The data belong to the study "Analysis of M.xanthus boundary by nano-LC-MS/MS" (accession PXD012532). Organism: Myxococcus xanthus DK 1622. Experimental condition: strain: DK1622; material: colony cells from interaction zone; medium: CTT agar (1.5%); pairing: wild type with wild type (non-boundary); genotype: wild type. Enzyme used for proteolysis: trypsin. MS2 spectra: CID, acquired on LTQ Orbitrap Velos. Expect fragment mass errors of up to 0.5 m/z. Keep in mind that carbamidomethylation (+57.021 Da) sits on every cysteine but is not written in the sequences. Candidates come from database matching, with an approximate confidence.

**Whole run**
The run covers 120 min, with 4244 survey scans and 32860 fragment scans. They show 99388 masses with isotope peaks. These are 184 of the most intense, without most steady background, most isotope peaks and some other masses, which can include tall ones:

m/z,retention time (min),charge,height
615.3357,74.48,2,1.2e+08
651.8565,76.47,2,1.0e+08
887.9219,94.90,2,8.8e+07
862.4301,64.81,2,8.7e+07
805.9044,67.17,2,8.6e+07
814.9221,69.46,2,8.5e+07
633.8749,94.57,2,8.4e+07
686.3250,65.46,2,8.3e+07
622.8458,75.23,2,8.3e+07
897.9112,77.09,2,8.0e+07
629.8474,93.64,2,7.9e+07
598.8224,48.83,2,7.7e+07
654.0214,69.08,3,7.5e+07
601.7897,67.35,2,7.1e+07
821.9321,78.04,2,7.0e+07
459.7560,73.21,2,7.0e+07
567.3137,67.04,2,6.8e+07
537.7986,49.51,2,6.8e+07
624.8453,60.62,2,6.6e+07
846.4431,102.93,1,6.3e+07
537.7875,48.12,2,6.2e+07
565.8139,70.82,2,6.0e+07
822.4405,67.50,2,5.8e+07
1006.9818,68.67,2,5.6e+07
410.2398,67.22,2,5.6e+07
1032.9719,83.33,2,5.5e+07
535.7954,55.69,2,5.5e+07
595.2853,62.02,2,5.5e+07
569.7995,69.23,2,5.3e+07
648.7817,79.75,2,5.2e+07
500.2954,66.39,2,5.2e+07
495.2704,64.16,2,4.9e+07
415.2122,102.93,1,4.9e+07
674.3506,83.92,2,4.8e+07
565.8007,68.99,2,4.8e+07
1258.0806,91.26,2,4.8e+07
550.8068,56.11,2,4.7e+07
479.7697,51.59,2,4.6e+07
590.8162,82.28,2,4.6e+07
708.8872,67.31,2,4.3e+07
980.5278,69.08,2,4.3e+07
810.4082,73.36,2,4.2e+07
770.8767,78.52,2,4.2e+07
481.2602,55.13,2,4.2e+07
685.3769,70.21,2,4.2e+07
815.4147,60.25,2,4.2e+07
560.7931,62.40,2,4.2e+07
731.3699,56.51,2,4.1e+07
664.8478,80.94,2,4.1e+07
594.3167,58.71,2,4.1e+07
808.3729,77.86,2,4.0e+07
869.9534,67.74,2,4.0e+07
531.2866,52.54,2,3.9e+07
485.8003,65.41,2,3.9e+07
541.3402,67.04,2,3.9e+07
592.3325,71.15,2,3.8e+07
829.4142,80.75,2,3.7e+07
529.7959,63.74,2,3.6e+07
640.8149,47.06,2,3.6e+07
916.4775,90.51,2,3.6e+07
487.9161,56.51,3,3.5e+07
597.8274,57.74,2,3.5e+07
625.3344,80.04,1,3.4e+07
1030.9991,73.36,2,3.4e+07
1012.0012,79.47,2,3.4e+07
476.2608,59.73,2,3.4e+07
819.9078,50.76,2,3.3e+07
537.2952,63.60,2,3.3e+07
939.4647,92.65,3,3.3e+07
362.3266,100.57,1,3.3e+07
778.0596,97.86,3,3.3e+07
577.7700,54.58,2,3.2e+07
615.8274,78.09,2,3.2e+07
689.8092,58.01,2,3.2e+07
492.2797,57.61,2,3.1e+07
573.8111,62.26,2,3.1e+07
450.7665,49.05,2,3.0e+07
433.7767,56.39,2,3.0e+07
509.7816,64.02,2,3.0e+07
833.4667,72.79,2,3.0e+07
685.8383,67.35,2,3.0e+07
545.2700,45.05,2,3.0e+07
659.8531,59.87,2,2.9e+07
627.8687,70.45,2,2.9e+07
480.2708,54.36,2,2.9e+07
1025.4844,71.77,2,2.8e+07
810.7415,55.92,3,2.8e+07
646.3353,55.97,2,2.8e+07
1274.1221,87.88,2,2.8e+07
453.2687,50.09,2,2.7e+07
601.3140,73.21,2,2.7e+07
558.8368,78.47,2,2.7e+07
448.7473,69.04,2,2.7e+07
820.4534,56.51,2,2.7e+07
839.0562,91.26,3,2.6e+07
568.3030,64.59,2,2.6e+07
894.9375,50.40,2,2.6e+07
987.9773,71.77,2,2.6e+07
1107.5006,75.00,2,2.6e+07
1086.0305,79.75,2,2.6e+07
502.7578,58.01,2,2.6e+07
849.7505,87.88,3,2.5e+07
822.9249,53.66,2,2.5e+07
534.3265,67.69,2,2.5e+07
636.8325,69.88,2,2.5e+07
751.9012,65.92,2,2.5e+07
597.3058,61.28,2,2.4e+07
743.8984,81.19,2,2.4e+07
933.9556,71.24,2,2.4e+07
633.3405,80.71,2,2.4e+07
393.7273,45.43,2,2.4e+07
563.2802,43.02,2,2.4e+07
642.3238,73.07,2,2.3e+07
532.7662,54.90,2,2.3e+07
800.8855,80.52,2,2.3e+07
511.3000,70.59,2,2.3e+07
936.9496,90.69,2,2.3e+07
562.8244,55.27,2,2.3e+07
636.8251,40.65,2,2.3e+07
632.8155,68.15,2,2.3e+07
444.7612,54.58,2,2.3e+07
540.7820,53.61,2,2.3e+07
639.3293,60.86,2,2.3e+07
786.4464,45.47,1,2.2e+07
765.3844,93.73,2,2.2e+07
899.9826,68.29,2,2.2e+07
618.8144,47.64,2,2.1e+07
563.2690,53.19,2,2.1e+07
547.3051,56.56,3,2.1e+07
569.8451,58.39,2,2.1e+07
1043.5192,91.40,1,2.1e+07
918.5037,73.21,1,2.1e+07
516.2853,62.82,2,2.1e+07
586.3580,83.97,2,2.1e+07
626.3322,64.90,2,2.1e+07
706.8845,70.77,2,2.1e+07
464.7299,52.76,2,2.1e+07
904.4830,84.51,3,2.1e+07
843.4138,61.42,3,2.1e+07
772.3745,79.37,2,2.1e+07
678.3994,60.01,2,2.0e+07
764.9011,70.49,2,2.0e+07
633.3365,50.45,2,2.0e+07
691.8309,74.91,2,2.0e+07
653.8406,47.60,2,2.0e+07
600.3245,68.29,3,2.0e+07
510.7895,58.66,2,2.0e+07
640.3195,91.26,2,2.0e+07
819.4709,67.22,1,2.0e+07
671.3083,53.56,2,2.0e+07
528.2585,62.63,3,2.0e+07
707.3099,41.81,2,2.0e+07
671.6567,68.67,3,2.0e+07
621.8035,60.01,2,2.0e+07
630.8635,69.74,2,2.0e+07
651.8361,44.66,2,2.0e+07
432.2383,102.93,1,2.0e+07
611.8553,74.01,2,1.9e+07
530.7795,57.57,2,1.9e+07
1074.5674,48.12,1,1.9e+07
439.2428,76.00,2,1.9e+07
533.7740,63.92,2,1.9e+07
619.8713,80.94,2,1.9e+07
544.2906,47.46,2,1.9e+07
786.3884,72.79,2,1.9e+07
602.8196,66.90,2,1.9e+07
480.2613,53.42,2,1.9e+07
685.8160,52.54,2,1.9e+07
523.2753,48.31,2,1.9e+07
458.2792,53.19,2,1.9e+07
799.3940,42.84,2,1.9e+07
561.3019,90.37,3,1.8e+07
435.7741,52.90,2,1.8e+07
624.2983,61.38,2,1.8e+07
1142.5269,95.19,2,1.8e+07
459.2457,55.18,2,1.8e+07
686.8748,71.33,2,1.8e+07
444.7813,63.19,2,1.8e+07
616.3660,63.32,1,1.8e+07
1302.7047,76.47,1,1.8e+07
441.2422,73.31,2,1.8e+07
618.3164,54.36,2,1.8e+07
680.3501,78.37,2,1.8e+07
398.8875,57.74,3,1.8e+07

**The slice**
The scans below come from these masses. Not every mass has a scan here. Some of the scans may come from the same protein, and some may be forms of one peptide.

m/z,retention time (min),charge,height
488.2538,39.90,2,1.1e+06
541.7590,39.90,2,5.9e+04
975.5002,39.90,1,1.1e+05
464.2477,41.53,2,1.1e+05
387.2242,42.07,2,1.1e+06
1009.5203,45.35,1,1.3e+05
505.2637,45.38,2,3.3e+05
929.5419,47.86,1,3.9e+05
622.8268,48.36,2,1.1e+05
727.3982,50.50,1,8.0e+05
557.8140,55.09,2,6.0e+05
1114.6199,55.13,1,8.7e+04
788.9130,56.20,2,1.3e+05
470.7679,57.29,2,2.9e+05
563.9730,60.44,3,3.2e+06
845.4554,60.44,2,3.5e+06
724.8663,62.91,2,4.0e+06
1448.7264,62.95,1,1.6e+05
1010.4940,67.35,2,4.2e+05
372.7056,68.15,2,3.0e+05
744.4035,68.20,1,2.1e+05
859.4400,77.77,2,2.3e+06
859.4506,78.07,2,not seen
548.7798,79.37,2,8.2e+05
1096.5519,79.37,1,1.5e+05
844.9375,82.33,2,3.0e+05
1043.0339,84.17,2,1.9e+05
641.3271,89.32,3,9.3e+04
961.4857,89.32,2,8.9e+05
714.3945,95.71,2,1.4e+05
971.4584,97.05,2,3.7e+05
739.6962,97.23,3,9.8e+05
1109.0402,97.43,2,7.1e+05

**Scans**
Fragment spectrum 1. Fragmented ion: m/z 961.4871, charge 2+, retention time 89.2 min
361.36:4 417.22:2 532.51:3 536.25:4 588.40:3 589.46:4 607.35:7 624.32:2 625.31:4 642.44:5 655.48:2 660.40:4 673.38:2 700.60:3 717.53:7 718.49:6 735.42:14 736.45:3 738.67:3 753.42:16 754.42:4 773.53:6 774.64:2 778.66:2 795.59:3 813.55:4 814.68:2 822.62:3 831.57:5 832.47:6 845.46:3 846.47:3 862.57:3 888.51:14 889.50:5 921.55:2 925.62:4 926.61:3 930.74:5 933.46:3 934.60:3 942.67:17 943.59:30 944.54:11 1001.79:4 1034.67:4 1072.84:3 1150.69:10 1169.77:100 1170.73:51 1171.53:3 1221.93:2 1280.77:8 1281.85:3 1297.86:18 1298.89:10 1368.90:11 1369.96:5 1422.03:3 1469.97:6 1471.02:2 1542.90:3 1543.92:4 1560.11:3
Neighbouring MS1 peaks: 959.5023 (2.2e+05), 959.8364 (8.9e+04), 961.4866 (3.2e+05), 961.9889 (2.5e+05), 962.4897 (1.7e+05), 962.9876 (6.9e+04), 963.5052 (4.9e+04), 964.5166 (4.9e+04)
Sequence: FGFTTAQPALDLQDELR
Certainty: 0.99
Source protein: Polyribonucleotide nucleotidyltransferase (pnp, Q1DAM1)
Ions assigned:
417.22 y(3)
532.51 y(4)
660.40 y(5)
773.53 y(6)
888.51 y(7)
1001.79 y(8)
1072.84 y(9)
1169.77 y(10)
1297.86 y(11)
1368.90 y(12)
1469.97 y(13)
625.31 b(6)
753.42 b(7)
921.55 b(9)
1034.67 b(10)
642.44 y(5)-18
1280.77 y(11)-17
536.25 b(5)-18
607.35 b(6)-18
735.42 b(7)-18
832.47 b(8)-18
754.42 b(7)+i
774.64 y(6)+i
889.50 y(7)+i
1170.73 y(10)+i
1281.85 y(11)-17+i
1298.89 y(11)+i
1369.96 y(12)+i
1471.02 y(13)+i

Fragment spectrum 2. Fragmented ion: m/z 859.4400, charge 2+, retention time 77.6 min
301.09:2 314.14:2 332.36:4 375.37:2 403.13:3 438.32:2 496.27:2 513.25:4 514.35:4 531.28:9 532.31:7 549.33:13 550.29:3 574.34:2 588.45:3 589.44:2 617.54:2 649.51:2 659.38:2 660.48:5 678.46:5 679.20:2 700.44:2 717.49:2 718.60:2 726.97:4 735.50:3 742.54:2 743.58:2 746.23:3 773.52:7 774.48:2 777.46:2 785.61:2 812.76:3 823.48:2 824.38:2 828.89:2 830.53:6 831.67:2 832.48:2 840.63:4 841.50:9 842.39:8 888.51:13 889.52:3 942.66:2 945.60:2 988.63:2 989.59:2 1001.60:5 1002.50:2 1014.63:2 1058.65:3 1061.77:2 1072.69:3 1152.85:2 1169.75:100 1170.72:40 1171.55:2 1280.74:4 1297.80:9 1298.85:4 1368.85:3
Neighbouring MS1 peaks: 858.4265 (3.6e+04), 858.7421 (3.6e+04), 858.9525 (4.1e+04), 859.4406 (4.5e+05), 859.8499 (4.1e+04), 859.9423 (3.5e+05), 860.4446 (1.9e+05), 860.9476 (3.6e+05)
Compared with scan 1, the neutral mass is about 204.09 Da lighter. Shared peaks include that scan's y(5), y(6), y(7), y(8), y(9), y(10), y(11) and y(12). Moved by the same mass: scan 1's b(7) to 549.33 (b(5) here), b(9) to 717.49 (b(7) here), b(10) to 830.53 (b(8) here).
Sequence: FTTAQPALDLQDELR
Certainty: 0.99
Source protein: Polyribonucleotide nucleotidyltransferase (pnp, Q1DAM1)
Ions assigned:
660.48 y(5)
773.52 y(6)
888.51 y(7)
1001.60 y(8)
1072.69 y(9)
1169.75 y(10)
1297.80 y(11)
1368.85 y(12)
735.50 y(13)(2+)
549.33 b(5)
717.49 b(7)
830.53 b(8)
945.60 b(9)
1058.65 b(10)
1280.74 y(11)-17
332.36 b(3)-18
531.28 b(5)-18
550.29 b(5)+i
774.48 y(6)+i
831.67 b(8)+i
889.52 y(7)+i
1002.50 y(8)+i
1170.72 y(10)+i
1298.85 y(11)+i

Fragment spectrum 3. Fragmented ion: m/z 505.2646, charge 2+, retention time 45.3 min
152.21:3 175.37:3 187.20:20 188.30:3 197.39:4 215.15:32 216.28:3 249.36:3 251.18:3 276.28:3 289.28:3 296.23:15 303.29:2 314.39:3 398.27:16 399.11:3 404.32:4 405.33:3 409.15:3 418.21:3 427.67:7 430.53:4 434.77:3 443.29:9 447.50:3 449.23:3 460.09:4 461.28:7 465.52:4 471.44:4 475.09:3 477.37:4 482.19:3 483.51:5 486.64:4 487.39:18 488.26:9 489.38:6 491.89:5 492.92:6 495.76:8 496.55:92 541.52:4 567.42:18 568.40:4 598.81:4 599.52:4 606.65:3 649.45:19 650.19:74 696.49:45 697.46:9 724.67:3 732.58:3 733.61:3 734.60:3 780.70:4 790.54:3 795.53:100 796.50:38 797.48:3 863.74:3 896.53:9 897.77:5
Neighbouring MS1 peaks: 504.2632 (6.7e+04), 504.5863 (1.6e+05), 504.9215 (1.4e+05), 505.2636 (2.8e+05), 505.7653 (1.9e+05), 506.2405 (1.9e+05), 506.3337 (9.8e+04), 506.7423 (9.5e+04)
Sequence: LTVEYQEK
Certainty: 0.99
Source protein: Polyribonucleotide nucleotidyltransferase (pnp, Q1DAM1)
Ions assigned:
276.28 y(2)
404.32 y(3)
567.42 y(4)
696.49 y(5)
795.53 y(6)
398.27 y(6)(2+)
896.53 y(7)
215.15 b(2)
314.39 b(3)
443.29 b(4)
734.60 b(6)
296.23 b(3)-18
187.20 a(2)
496.55 parent-18(2+)
568.40 y(4)+i
697.46 y(5)+i
796.50 y(6)+i

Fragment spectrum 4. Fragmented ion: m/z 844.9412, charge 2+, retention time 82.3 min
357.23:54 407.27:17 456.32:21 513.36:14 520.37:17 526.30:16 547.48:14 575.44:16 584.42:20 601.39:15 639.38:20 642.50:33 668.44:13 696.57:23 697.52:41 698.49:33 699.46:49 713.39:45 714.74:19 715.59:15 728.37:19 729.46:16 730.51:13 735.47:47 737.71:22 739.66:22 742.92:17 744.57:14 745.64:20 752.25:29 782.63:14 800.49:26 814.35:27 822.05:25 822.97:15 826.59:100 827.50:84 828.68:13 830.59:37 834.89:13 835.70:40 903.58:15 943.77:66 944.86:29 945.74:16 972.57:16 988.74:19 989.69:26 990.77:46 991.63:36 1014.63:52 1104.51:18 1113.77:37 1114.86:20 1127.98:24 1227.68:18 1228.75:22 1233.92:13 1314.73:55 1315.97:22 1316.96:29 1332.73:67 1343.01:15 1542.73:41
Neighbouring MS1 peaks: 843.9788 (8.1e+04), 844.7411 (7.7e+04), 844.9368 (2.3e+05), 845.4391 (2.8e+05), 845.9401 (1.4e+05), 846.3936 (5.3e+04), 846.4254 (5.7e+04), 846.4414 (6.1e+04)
Sequence: SVCGGTLALMDAGVPLK
Certainty: 0.99
Source protein: Polyribonucleotide nucleotidyltransferase (pnp, Q1DAM1)
Ions assigned:
357.23 y(3)
456.32 y(4)
513.36 y(5)
584.42 y(6)
699.46 y(7)
830.59 y(8)
943.77 y(9)
1014.63 y(10)
1228.75 y(12)
1343.01 y(14)
752.25 y(15)(2+)
990.77 b(10)
1332.73 b(14)
1542.73 b(16)
728.37 b(8)-18
972.57 b(10)-18
1314.73 b(14)-18
835.70 parent-18(2+)
944.86 y(9)+i
991.63 b(10)+i

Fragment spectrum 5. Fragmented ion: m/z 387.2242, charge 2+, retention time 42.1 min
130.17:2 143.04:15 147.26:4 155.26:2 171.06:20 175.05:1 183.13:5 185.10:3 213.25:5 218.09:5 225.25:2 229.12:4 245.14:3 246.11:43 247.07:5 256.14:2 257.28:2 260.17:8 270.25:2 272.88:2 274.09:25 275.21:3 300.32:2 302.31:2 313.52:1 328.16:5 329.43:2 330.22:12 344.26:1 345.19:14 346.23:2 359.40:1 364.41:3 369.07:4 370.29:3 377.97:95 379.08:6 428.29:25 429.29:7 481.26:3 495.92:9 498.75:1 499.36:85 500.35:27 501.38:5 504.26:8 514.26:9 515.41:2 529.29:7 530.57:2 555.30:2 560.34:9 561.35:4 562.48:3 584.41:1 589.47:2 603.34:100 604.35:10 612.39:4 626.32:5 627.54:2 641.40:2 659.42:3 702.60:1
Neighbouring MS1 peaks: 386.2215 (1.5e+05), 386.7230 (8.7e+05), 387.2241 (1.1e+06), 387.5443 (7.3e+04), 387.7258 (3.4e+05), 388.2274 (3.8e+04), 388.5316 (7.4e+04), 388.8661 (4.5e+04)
Sequence: AVVEDLK
Certainty: 0.85
Source protein: Polyribonucleotide nucleotidyltransferase (pnp, Q1DAM1)
Ions assigned:
260.17 y(2)
504.26 y(4)
603.34 y(5)
171.06 b(2)
270.25 b(3)
514.26 b(5)
143.04 a(2)
377.97 parent-18(2+)
515.41 b(5)+i
604.35 y(5)+i

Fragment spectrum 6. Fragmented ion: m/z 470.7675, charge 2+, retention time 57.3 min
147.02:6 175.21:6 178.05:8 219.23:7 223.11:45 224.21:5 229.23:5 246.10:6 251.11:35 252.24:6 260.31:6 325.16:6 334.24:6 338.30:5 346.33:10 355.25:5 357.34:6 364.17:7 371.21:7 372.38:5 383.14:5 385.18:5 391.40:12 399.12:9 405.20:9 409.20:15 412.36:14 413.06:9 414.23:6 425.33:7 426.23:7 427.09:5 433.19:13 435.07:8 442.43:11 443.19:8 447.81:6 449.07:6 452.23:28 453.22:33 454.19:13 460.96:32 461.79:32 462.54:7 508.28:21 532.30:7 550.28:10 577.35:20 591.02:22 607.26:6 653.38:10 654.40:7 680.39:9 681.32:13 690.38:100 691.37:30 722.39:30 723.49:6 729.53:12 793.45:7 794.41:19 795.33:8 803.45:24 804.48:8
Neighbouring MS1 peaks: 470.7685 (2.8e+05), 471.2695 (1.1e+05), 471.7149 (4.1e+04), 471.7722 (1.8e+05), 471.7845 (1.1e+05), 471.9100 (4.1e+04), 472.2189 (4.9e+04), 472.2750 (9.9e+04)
Sequence: HILGEMLK
Certainty: 0.99
Source protein: Polyribonucleotide nucleotidyltransferase (pnp, Q1DAM1)
Ions assigned:
147.02 y(1)
260.31 y(2)
577.35 y(5)
690.38 y(6)
803.45 y(7)
251.11 b(2)
364.17 b(3)
550.28 b(5)
681.32 b(6)
794.41 b(7)
532.30 b(5)-18
223.11 a(2)
653.38 a(6)
461.79 parent-18(2+)
691.37 y(6)+i
795.33 b(7)+i
804.48 y(7)+i

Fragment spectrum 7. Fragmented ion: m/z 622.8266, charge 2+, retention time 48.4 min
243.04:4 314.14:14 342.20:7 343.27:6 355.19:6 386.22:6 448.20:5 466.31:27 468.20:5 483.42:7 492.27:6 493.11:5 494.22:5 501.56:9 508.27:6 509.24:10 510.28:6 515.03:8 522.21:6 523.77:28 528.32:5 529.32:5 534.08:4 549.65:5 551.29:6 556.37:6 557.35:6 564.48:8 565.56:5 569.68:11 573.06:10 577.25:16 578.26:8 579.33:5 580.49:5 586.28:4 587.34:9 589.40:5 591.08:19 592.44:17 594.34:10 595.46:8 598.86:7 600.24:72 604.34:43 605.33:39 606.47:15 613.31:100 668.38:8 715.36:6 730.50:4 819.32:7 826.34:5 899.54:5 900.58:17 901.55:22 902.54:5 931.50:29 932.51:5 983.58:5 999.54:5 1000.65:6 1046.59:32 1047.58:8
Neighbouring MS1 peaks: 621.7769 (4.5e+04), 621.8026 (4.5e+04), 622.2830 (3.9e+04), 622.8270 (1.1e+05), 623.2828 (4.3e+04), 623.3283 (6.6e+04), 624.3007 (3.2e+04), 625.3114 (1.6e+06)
Sequence: VVDPTGVESVSR
Certainty: 0.99
Source protein: non-specific serine/threonine protein kinase (MXAN_3099, Q1D7S1)
Ions assigned:
448.20 y(4)
577.25 y(5)
931.50 y(9)
466.31 y(9)(2+)
1046.59 y(10)
523.77 y(10)(2+)
314.14 b(3)
668.38 b(7)
983.58 b(10)
715.36 y(7)-18
564.48 y(11)-18(2+)
551.29 b(6)-18
578.26 y(5)+i
932.51 y(9)+i
1047.58 y(10)+i

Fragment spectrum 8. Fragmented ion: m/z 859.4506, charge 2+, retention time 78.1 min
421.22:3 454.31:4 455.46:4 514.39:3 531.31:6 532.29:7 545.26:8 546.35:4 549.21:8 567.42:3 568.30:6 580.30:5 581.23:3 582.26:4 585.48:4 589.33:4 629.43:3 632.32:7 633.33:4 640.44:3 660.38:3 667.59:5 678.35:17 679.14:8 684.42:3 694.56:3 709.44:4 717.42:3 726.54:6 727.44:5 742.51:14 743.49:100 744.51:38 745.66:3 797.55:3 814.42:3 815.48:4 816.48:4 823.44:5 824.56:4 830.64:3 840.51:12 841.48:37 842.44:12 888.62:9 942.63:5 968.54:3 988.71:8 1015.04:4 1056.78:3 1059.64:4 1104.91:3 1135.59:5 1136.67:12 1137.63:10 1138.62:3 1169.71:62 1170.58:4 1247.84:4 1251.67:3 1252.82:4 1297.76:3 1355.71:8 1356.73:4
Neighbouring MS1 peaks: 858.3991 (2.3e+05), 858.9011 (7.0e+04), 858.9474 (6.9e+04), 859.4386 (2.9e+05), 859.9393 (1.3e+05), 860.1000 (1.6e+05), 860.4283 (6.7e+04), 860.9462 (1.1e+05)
Same precursor as scan 2 and at about the same time. Recurring here: that scan's b(5), b(7), b(8), y(5), y(7), y(10) and y(11).
Sequence: FTTAQPALDLQDELR
Certainty: 0.90
Source protein: Polyribonucleotide nucleotidyltransferase (pnp, Q1DAM1)
Ions assigned:
660.38 y(5)
888.62 y(7)
1169.71 y(10)
1297.76 y(11)
421.22 b(4)
549.21 b(5)
717.42 b(7)
830.64 b(8)
514.39 y(4)-18
531.31 b(5)-18
629.43 b(6)-17
1170.58 y(10)+i

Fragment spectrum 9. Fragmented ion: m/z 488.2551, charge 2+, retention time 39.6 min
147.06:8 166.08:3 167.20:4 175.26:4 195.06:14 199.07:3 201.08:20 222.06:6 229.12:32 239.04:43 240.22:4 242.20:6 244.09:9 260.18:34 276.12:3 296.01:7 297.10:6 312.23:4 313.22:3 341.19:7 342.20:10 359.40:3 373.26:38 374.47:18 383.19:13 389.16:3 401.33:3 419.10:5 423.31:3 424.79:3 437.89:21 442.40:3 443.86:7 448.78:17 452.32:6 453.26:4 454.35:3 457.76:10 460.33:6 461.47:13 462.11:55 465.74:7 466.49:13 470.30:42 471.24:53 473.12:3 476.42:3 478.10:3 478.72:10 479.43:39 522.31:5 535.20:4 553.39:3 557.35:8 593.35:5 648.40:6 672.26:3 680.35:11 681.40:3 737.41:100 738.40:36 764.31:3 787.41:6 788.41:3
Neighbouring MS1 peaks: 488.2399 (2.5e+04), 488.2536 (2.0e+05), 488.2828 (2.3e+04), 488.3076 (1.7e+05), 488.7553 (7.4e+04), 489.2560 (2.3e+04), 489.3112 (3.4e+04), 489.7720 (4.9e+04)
Sequence: THGSAVFTR
Certainty: 0.99
Source protein: Polyribonucleotide nucleotidyltransferase (pnp, Q1DAM1)
Ions assigned:
175.26 y(1)
276.12 y(2)
423.31 y(3)
522.31 y(4)
593.35 y(5)
680.35 y(6)
737.41 y(7)
437.89 y(8)(2+)
239.04 b(2)
296.01 b(3)
383.19 b(4)
553.39 b(6)
535.20 b(6)-18
479.43 parent-18(2+)
681.40 y(6)+i
738.40 y(7)+i

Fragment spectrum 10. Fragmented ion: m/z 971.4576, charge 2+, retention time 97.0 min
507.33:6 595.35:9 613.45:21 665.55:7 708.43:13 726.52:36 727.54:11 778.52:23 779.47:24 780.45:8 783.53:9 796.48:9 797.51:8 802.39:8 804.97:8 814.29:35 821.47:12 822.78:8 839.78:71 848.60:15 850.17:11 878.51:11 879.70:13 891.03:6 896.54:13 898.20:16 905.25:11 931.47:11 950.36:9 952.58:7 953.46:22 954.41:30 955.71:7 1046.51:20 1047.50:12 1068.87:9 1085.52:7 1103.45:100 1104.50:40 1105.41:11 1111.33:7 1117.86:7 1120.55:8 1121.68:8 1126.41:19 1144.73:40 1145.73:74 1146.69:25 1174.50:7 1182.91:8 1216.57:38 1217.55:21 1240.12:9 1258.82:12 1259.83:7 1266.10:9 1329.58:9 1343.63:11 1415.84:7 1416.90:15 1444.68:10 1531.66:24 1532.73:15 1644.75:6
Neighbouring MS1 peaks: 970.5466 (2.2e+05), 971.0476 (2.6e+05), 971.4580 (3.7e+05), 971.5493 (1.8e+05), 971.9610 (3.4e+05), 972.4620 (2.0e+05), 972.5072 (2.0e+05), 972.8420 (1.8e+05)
Sequence: IAILSDILGDEDHLGDMD
Certainty: 0.99
Source protein: Polyribonucleotide nucleotidyltransferase (pnp, Q1DAM1)
Ions assigned:
802.39 y(7)
931.47 y(8)
1046.51 y(9)
1103.45 y(10)
1216.57 y(11)
1329.58 y(12)
665.55 y(12)(2+)
1444.68 y(13)
1531.66 y(14)
1644.75 y(15)
879.70 y(16)(2+)
613.45 b(6)
726.52 b(7)
896.54 b(9)
905.25 b(17)(2+)
1085.52 y(10)-18
595.35 b(6)-18
708.43 b(7)-18
878.51 b(9)-18
839.78 b(8) or b(16)(2+)
727.54 b(7)+i
1047.50 y(9)+i
1104.50 y(10)+i
1217.55 y(11)+i
1532.73 y(14)+i

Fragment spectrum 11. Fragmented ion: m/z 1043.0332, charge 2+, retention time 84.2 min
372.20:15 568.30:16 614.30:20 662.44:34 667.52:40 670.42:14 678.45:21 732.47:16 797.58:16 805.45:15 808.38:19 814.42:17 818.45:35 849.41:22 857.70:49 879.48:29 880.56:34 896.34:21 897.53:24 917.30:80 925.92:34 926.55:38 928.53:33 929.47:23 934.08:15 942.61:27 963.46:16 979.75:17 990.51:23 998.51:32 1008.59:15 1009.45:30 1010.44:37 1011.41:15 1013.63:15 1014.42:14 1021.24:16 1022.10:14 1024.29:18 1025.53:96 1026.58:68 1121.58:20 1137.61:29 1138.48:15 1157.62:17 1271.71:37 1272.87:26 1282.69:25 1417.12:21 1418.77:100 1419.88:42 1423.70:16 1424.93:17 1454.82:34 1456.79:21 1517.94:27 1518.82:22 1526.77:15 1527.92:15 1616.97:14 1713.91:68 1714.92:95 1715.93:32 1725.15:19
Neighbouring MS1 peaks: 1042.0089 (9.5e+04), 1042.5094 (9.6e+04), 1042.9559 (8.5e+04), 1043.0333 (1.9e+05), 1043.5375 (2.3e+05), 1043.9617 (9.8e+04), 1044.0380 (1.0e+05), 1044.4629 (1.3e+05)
Sequence: FSHPVVFNLPEGVTAEVDK
Certainty: 0.99
Source protein: Large ribosomal subunit protein uL6 (rplF, Q1D760)
Ions assigned:
662.44 y(6)
818.45 y(8)
1157.62 y(11)
1271.71 y(12)
1418.77 y(13)
1517.94 y(14)
1616.97 y(15)
1713.91 y(16)
857.70 y(16)(2+)
925.92 y(17)(2+)
372.20 b(3)
568.30 b(5)
667.52 b(6)
814.42 b(7)
928.53 b(8)
1423.70 b(13)
1121.58 b(10)-17
1013.63 a(9)
1272.87 y(12)+i
1419.88 y(13)+i
1518.82 y(14)+i

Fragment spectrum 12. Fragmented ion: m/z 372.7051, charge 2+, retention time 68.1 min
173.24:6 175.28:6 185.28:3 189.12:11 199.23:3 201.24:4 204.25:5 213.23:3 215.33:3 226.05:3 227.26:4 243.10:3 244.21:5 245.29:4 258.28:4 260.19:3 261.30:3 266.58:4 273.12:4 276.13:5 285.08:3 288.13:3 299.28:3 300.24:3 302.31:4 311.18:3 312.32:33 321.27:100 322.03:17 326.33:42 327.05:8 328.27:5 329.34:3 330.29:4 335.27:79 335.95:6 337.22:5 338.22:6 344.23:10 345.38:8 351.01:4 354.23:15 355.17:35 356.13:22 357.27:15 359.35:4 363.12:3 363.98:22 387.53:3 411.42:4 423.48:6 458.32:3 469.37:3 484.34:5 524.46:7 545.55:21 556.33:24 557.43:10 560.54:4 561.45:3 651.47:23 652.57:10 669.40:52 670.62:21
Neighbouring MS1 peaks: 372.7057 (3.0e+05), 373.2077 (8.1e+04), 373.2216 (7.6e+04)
Sequence: AIHFSLG
Certainty: 0.99
Source protein: Large ribosomal subunit protein uL6 (rplF, Q1D760)
Ions assigned:
189.12 y(2)
276.13 y(3)
469.37 b(4)
556.33 b(5)
669.40 b(6)
335.27 b(6)(2+)
651.47 b(6)-18
363.98 parent-18(2+)
557.43 b(5)+i
652.57 b(6)-18+i

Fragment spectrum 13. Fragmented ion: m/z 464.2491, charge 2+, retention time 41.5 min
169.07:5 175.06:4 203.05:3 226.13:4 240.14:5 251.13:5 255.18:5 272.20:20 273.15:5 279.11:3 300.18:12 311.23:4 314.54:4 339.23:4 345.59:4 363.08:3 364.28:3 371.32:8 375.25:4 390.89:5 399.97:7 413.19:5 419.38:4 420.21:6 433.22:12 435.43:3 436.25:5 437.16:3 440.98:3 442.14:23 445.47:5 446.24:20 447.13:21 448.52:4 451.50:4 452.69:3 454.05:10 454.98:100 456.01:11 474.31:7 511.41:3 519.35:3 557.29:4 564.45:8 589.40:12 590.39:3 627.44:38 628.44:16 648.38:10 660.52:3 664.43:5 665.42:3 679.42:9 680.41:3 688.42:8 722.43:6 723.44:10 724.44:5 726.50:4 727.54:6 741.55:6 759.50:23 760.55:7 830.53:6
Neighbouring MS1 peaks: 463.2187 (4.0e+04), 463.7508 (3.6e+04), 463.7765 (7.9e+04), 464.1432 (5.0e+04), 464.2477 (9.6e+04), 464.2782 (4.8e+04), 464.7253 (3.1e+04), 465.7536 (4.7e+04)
Sequence: PAAVDEGLR
Certainty: 0.99
Source protein: Polyribonucleotide nucleotidyltransferase (pnp, Q1DAM1)
Ions assigned:
474.31 y(4)
589.40 y(5)
688.42 y(6)
759.50 y(7)
830.53 y(8)
169.07 b(2)
240.14 b(3)
339.23 b(4)
371.32 y(7)-18(2+)
436.25 b(5)-18
311.23 a(4)
454.98 parent-18(2+)
590.39 y(5)+i
760.55 y(7)+i

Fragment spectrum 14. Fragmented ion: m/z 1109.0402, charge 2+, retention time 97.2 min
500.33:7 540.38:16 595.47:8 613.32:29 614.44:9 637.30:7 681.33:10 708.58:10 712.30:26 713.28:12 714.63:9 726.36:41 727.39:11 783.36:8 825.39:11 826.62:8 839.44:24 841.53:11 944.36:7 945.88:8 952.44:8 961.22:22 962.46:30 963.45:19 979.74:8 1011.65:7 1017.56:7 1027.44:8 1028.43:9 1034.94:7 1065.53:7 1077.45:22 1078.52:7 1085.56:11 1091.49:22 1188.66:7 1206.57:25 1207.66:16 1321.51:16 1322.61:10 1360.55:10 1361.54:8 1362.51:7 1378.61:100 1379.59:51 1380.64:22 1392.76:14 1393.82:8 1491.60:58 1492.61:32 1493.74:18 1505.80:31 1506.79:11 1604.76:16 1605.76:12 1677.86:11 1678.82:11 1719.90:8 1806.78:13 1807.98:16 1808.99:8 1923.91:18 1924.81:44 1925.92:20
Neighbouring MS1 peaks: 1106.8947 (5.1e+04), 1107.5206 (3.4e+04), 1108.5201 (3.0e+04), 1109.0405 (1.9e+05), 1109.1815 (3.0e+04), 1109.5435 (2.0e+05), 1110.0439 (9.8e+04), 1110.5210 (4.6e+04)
Compared with scan 10, the neutral mass is about 275.17 Da heavier. Recurring here: scan 10's b(6) and b(7). Moved by the same mass: scan 10's y(7) to 1077.45 (y(9) here), y(8) to 1206.57 (y(10) here), y(9) to 1321.51 (y(11) here), y(10) to 1378.61 (y(12) here), y(11) to 1491.60 (y(13) here).
Sequence: IAILSDILGDEDHLGDMDFK
Certainty: 0.99
Source protein: Polyribonucleotide nucleotidyltransferase (pnp, Q1DAM1)
Ions assigned:
540.38 y(4)
712.30 y(6)
825.39 y(7)
962.46 y(8)
1077.45 y(9)
1206.57 y(10)
1321.51 y(11)
1378.61 y(12)
1491.60 y(13)
1604.76 y(14)
1719.90 y(15)
1806.78 y(16)
613.32 b(6)
726.36 b(7)
839.44 b(8)
1011.65 b(10)
1392.76 b(13)
1505.80 b(14)
1677.86 b(16)
1923.91 b(18)
637.30 y(5)-18
944.36 y(8)-18
1360.55 y(12)-18
595.47 b(6)-18
614.44 b(6)+i
713.28 y(6)+i
727.39 b(7)+i
963.45 y(8)+i
1078.52 y(9)+i
1207.66 y(10)+i
1322.61 y(11)+i
1379.59 y(12)+i
1393.82 b(13)+i
1492.61 y(13)+i
1506.79 b(14)+i
1605.76 y(14)+i
1678.82 b(16)+i

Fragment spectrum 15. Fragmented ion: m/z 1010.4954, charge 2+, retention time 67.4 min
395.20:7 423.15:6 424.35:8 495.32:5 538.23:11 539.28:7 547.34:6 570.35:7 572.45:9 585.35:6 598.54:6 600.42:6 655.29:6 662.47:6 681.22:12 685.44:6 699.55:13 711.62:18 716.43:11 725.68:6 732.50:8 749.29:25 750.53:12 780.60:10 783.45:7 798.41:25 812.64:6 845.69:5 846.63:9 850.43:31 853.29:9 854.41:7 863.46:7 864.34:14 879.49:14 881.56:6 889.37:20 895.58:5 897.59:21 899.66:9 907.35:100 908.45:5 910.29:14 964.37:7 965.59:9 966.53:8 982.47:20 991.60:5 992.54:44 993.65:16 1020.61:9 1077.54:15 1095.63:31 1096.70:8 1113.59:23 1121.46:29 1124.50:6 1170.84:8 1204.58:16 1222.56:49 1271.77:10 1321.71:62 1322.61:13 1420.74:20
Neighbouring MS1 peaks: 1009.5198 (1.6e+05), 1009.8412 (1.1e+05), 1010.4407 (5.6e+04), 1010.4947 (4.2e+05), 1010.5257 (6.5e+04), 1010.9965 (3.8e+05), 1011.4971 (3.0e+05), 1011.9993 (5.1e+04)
Sequence: GETQALVVTTLGTSDDEQR
Certainty: 0.99
Source protein: Polyribonucleotide nucleotidyltransferase (pnp, Q1DAM1)
Ions assigned:
547.34 y(4)
749.29 y(6)
850.43 y(7)
907.35 y(8)
1121.46 y(10)
1222.56 y(11)
1321.71 y(12)
1420.74 y(13)
600.42 b(6)
798.41 b(8)
1113.59 b(11)
1271.77 b(13)
889.37 y(8)-18
1204.58 y(11)-18
881.56 b(9)-18
982.47 b(10)-18
1095.63 b(11)-18
908.45 y(8)+i
1096.70 b(11)-18+i
1322.61 y(12)+i

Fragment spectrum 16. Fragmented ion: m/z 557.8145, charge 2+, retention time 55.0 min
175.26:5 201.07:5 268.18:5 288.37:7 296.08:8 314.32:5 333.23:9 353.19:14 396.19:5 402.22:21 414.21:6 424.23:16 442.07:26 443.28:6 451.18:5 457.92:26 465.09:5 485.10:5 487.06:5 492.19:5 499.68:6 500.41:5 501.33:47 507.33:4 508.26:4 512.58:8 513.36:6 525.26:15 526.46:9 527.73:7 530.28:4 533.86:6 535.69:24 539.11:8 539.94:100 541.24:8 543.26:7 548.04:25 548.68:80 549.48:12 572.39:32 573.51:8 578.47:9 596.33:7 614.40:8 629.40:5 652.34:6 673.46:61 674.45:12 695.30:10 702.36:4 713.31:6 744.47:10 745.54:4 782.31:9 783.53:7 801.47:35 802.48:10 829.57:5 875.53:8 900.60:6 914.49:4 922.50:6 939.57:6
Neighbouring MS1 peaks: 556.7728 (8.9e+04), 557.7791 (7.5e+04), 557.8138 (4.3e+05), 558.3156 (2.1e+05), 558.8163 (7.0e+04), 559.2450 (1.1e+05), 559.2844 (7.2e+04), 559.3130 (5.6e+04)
Sequence: EALGATAVNIR
Certainty: 0.99
Source protein: Large ribosomal subunit protein uL6 (rplF, Q1D760)
Ions assigned:
175.26 y(1)
402.22 y(3)
501.33 y(4)
572.39 y(5)
673.46 y(6)
744.47 y(7)
801.47 y(8)
914.49 y(9)
457.92 y(9)(2+)
201.07 b(2)
314.32 b(3)
543.26 b(6)
614.40 b(7)
713.31 b(8)
296.08 b(3)-18
353.19 b(4)-18
424.23 b(5)-18
525.26 b(6)-18
596.33 b(7)-18
695.30 b(8)-18
922.50 b(10)-18
414.21 a(5)
548.68 parent-18(2+)
573.51 y(5)+i
674.45 y(6)+i
745.54 y(7)+i
802.48 y(8)+i

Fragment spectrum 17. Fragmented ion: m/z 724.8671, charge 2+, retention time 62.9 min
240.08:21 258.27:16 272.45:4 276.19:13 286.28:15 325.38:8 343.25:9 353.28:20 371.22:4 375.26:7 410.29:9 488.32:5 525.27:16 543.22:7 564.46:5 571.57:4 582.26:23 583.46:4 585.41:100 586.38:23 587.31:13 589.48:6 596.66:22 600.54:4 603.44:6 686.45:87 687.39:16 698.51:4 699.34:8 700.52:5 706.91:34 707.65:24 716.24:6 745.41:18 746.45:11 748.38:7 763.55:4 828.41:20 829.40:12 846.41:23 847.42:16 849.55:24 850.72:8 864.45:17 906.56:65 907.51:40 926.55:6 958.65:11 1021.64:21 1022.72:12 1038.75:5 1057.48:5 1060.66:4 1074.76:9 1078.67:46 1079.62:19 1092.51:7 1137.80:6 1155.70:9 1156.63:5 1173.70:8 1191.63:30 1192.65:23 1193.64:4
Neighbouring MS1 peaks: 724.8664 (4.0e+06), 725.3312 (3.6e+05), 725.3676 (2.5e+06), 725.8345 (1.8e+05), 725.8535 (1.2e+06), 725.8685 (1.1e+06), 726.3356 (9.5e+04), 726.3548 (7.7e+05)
Sequence: EQLGDGYTPLVEK
Certainty: 0.99
Source protein: Polyribonucleotide nucleotidyltransferase (pnp, Q1DAM1)
Ions assigned:
276.19 y(2)
375.26 y(3)
488.32 y(4)
585.41 y(5)
686.45 y(6)
849.55 y(7)
906.56 y(8)
1021.64 y(9)
1078.67 y(10)
1191.63 y(11)
596.66 y(11)(2+)
258.27 b(2)
371.22 b(3)
543.22 b(5)
763.55 b(7)
864.45 b(8)
1060.66 y(10)-18
240.08 b(2)-18
353.28 b(3)-18
410.29 b(4)-18
525.27 b(5)-18
582.26 b(6)-18
745.41 b(7)-18
846.41 b(8)-18
1057.48 b(10)-17
1155.70 b(11)-18
343.25 a(3)
1173.70 b(11) or y(11)-18
583.46 b(6)-18+i
586.38 y(5)+i
687.39 y(6)+i
850.72 y(7)+i
907.51 y(8)+i
1022.72 y(9)+i
1079.62 y(10)+i
1192.65 y(11)+i

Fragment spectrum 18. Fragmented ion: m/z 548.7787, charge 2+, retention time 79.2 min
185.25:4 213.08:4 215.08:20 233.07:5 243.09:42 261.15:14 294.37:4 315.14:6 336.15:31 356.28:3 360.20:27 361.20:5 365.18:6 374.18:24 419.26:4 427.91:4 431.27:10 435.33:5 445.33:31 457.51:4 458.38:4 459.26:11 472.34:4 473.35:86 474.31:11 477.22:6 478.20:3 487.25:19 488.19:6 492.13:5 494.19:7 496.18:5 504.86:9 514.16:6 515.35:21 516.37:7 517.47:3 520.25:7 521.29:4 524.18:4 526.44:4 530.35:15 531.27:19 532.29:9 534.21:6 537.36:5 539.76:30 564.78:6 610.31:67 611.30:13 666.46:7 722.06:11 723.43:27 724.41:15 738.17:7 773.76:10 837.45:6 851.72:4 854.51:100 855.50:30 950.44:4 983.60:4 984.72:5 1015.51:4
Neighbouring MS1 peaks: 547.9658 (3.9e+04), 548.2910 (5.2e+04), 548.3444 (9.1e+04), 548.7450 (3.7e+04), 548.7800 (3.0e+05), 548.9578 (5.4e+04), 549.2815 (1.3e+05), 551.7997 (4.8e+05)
Sequence: LEMLGGMAFK
Certainty: 0.99
Source protein: Polyribonucleotide nucleotidyltransferase (pnp, Q1DAM1)
Ions assigned:
365.18 y(3)
496.18 y(4)
610.31 y(6)
723.43 y(7)
854.51 y(8)
427.91 y(8)(2+)
983.60 y(9)
243.09 b(2)
374.18 b(3)
487.25 b(4)
950.44 b(9)
837.45 y(8)-17
356.28 b(3)-18
215.08 a(2)
459.26 a(4)
539.76 parent-18(2+)
488.19 b(4)+i
611.30 y(6)+i
724.41 y(7)+i
855.50 y(8)+i

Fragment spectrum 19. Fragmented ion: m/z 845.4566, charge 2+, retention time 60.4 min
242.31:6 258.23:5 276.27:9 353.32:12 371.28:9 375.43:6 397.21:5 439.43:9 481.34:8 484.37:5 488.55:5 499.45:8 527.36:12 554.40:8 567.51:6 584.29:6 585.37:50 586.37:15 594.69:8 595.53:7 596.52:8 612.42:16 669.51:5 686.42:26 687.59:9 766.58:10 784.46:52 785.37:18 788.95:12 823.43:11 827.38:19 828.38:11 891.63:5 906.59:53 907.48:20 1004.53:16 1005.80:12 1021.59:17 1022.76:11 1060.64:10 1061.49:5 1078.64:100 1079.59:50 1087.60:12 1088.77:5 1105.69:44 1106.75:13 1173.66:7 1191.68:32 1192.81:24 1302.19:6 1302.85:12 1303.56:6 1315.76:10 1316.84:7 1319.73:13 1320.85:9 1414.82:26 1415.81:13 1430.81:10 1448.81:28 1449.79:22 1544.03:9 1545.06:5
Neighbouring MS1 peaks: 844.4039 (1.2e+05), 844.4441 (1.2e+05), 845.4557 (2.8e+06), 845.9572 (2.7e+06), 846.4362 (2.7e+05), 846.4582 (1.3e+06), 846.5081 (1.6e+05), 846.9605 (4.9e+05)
Relative to scan 17, the neutral mass is about 241.18 Da heavier. The peaks in common include that scan's y(4), y(5), y(6), y(8), y(9), y(10), y(11) and y(11)(2+). Moved by the same mass: that scan's b(2) to 499.45 (b(4) here), b(3) to 612.42 (b(5) here), b(5) to 784.46 (b(7) here), b(7) to 1004.53 (b(9) here), b(8) to 1105.69 (b(10) here).
Sequence: LKEQLGDGYTPLVEK
Certainty: 0.99
Source protein: Polyribonucleotide nucleotidyltransferase (pnp, Q1DAM1)
Ions assigned:
276.27 y(2)
375.43 y(3)
488.55 y(4)
585.37 y(5)
686.42 y(6)
906.59 y(8)
1021.59 y(9)
1078.64 y(10)
1191.68 y(11)
596.52 y(11)(2+)
1319.73 y(12)
1448.81 y(13)
788.95 y(14)(2+)
242.31 b(2)
371.28 b(3)
499.45 b(4)
612.42 b(5)
784.46 b(7)
1004.53 b(9)
1105.69 b(10)
1315.76 b(12)
1414.82 b(13)
258.23 y(2)-18
567.51 y(5)-18
1060.64 y(10)-18
1173.66 y(11)-18
1430.81 y(13)-18
353.32 b(3)-18
481.34 b(4)-18
823.43 b(8)-18
1087.60 b(10)-18
584.29 a(5)
586.37 y(5)+i
687.59 y(6)+i
785.37 b(7)+i
907.48 y(8)+i
1022.76 y(9)+i
1079.59 y(10)+i
1088.77 b(10)-18+i
1106.75 b(10)+i
1192.81 y(11)+i
1316.84 b(12)+i
1320.85 y(12)+i
1415.81 b(13)+i
1449.79 y(13)+i

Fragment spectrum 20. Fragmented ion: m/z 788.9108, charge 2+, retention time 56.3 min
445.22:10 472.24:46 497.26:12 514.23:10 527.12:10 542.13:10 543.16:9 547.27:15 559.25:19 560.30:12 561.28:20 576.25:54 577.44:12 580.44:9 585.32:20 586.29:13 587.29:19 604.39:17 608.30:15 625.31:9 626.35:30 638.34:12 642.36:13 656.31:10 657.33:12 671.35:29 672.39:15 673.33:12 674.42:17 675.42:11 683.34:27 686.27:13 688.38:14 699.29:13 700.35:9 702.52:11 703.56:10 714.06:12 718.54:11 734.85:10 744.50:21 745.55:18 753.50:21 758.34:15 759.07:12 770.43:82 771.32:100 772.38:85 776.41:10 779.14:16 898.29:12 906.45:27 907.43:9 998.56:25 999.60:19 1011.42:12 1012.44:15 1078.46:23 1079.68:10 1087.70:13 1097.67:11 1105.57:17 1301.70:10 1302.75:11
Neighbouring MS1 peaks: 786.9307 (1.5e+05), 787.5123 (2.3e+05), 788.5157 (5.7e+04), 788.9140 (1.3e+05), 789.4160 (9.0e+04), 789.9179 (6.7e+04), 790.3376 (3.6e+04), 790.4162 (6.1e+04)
Sequence: KEQLGDGYTPLVEK
Certainty: 0.45
Other possibilities: KEQLGDGYTLPVEK (prob. 0.05)
These differ by one swap of neighbours.
Source protein: Polyribonucleotide nucleotidyltransferase (pnp, Q1DAM1), if the peptide is right
Ions assigned for the leading candidate:
585.32 y(5)
686.27 y(6)
906.45 y(8)
1078.46 y(10)
671.35 b(6)
1301.70 b(12)
672.39 b(6)+i
907.43 y(8)+i

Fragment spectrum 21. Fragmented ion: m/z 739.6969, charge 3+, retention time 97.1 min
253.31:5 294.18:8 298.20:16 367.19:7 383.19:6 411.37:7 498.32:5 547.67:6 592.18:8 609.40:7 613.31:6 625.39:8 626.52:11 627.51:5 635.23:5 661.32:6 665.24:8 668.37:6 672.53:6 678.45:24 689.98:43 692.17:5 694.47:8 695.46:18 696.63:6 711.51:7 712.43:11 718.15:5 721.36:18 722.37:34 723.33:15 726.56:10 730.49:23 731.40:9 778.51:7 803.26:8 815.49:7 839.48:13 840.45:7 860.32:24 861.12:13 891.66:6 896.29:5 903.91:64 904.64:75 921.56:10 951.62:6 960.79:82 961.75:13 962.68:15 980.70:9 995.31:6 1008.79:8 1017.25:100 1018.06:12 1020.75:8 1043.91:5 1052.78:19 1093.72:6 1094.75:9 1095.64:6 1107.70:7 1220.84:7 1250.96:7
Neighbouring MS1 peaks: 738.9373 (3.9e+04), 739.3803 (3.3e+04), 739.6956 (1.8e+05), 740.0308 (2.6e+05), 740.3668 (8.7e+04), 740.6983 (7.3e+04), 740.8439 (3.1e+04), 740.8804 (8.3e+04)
The same neutral mass as scan 14, at another charge and at about the same time. The peaks in common include scan 14's b(6), b(7) and y(6).
Sequence: IAILSDILGDEDHLGDMDFK
Certainty: 0.99
Source protein: Polyribonucleotide nucleotidyltransferase (pnp, Q1DAM1)
Ions assigned:
294.18 y(2)
712.43 y(6)
661.32 y(11)(2+)
689.98 y(12)(2+)
803.26 y(14)(2+)
860.32 y(15)(2+)
903.91 y(16)(2+)
960.79 y(17)(2+)
1017.25 y(18)(2+)
678.45 y(18)(3+)
1052.78 y(19)(2+)
298.20 b(3)
411.37 b(4)
613.31 b(6)
726.56 b(7)
694.47 y(6)-18
695.46 y(6)-17
839.48 b(8) or b(16)(2+)
962.68 y(8) or b(18)(2+)
696.63 y(6)-17+i

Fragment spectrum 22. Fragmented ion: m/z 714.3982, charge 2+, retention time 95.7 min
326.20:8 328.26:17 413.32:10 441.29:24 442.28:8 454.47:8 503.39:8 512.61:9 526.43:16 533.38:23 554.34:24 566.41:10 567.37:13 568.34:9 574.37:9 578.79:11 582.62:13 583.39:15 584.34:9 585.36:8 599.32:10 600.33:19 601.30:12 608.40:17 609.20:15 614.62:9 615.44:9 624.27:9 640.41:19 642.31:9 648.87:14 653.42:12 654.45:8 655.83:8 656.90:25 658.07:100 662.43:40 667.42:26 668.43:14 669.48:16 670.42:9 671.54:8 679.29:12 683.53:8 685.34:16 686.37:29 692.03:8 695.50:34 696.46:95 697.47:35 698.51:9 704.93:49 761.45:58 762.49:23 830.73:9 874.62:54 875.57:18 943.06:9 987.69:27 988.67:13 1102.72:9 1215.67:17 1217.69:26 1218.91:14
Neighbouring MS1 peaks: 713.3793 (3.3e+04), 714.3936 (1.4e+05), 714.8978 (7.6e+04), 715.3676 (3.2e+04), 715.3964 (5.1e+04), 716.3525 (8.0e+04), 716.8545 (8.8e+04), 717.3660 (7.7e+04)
Sequence: LPDDLLVECLLK
Certainty: 0.99
Source protein: Enoyl-CoA hydratase/isomerase family protein (MXAN_5593, Q1D0U1)
Ions assigned:
533.38 y(4)
662.43 y(5)
761.45 y(6)
874.62 y(7)
987.69 y(8)
1102.72 y(9)
1217.69 y(10)
658.07 y(11)(2+)
326.20 b(3)
441.29 b(4)
554.34 b(5)
667.42 b(6)
413.32 a(4)
526.43 a(5)
704.93 parent-18(2+)
442.28 b(4)+i
668.43 b(6)+i
762.49 y(6)+i
875.57 y(7)+i
988.67 y(8)+i

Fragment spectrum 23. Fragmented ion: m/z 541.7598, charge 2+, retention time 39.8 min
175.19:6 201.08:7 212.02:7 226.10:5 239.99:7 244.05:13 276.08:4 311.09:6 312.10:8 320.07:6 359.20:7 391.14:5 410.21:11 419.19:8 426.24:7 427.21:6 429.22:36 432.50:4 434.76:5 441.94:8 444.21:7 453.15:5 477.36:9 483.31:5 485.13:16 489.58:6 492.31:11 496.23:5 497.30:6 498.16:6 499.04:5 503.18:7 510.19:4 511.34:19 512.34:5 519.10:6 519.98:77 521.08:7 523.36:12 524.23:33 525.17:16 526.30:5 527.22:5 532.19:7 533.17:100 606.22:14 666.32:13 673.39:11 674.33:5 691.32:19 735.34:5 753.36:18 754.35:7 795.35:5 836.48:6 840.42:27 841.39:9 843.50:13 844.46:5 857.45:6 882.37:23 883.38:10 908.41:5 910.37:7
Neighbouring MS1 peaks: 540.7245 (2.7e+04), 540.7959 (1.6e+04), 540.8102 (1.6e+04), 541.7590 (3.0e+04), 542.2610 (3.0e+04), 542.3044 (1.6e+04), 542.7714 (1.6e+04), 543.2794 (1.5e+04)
Sequence: VTEFSNETR
Certainty: 0.99
Source protein: Oligopeptide transporter, OPT family (MXAN_3356, Q1D720)
Ions assigned:
175.19 y(1)
276.08 y(2)
519.10 y(4)
606.22 y(5)
753.36 y(6)
882.37 y(7)
441.94 y(7)(2+)
492.31 y(8)(2+)
201.08 b(2)
477.36 b(4)
908.41 b(8)
735.34 y(6)-18
312.10 b(3)-18
533.17 parent-18(2+)
754.35 y(6)+i
883.38 y(7)+i

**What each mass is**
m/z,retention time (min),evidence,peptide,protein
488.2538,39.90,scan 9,THGSAVFTR,pnp
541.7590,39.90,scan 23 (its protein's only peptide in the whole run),VTEFSNETR,"Oligopeptide transporter, OPT family (Q1D720) (rests on one peptide)"
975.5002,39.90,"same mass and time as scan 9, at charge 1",THGSAVFTR,pnp
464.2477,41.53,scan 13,PAAVDEGLR,pnp
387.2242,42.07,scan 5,AVVEDLK,pnp
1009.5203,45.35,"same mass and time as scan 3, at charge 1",LTVEYQEK,pnp
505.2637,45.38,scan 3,LTVEYQEK,pnp
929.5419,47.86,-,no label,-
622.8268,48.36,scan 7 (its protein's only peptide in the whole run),VVDPTGVESVSR,non-specific serine/threonine protein kinase (Q1D7S1) (rests on one peptide)
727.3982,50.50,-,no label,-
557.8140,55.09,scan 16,EALGATAVNIR,rplF
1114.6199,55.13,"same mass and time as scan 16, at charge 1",EALGATAVNIR,rplF
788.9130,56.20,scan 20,KEQLGDGYTPLVEK (only a guess),"pnp, if the peptide is right"
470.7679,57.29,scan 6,HILGEMLK,pnp
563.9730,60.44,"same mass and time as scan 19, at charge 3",LKEQLGDGYTPLVEK,pnp
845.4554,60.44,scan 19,LKEQLGDGYTPLVEK,pnp
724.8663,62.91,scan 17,EQLGDGYTPLVEK,pnp
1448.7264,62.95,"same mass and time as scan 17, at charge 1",EQLGDGYTPLVEK,pnp
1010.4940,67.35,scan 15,GETQALVVTTLGTSDDEQR,pnp
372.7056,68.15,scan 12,AIHFSLG,rplF
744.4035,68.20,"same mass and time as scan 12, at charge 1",AIHFSLG,rplF
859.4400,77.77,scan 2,FTTAQPALDLQDELR,pnp
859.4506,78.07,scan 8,FTTAQPALDLQDELR,pnp
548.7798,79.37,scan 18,LEMLGGMAFK,pnp
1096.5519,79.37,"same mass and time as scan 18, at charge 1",LEMLGGMAFK,pnp
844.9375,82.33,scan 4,SVCGGTLALMDAGVPLK,pnp
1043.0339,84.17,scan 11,FSHPVVFNLPEGVTAEVDK,rplF
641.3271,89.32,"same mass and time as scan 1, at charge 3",FGFTTAQPALDLQDELR,pnp
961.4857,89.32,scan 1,FGFTTAQPALDLQDELR,pnp
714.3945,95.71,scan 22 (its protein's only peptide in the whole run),LPDDLLVECLLK,Enoyl-CoA hydratase/isomerase family protein (Q1D0U1) (rests on one peptide)
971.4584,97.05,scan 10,IAILSDILGDEDHLGDMD,pnp
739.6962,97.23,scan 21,IAILSDILGDEDHLGDMDFK,pnp
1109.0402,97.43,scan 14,IAILSDILGDEDHLGDMDFK,pnp

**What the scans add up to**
- Scans 1, 2, 3, 4, 5, 6, 8, 9, 10, 13, 14, 15, 17, 18, 19 and 21: 14 peptides of Polyribonucleotide nucleotidyltransferase (pnp, Q1DAM1). These scans cover residues 55-62, 203-219, 232-240, 278-292, 296-302, 337-374, 442-458, 475-494 and 532-539 of its 722 residues. Scan 20 may belong here too.
- Scans 11, 12 and 16: 3 peptides of Large ribosomal subunit protein uL6 (rplF, Q1D760). These scans cover residues 102-127 and 148-158 of its 188 residues.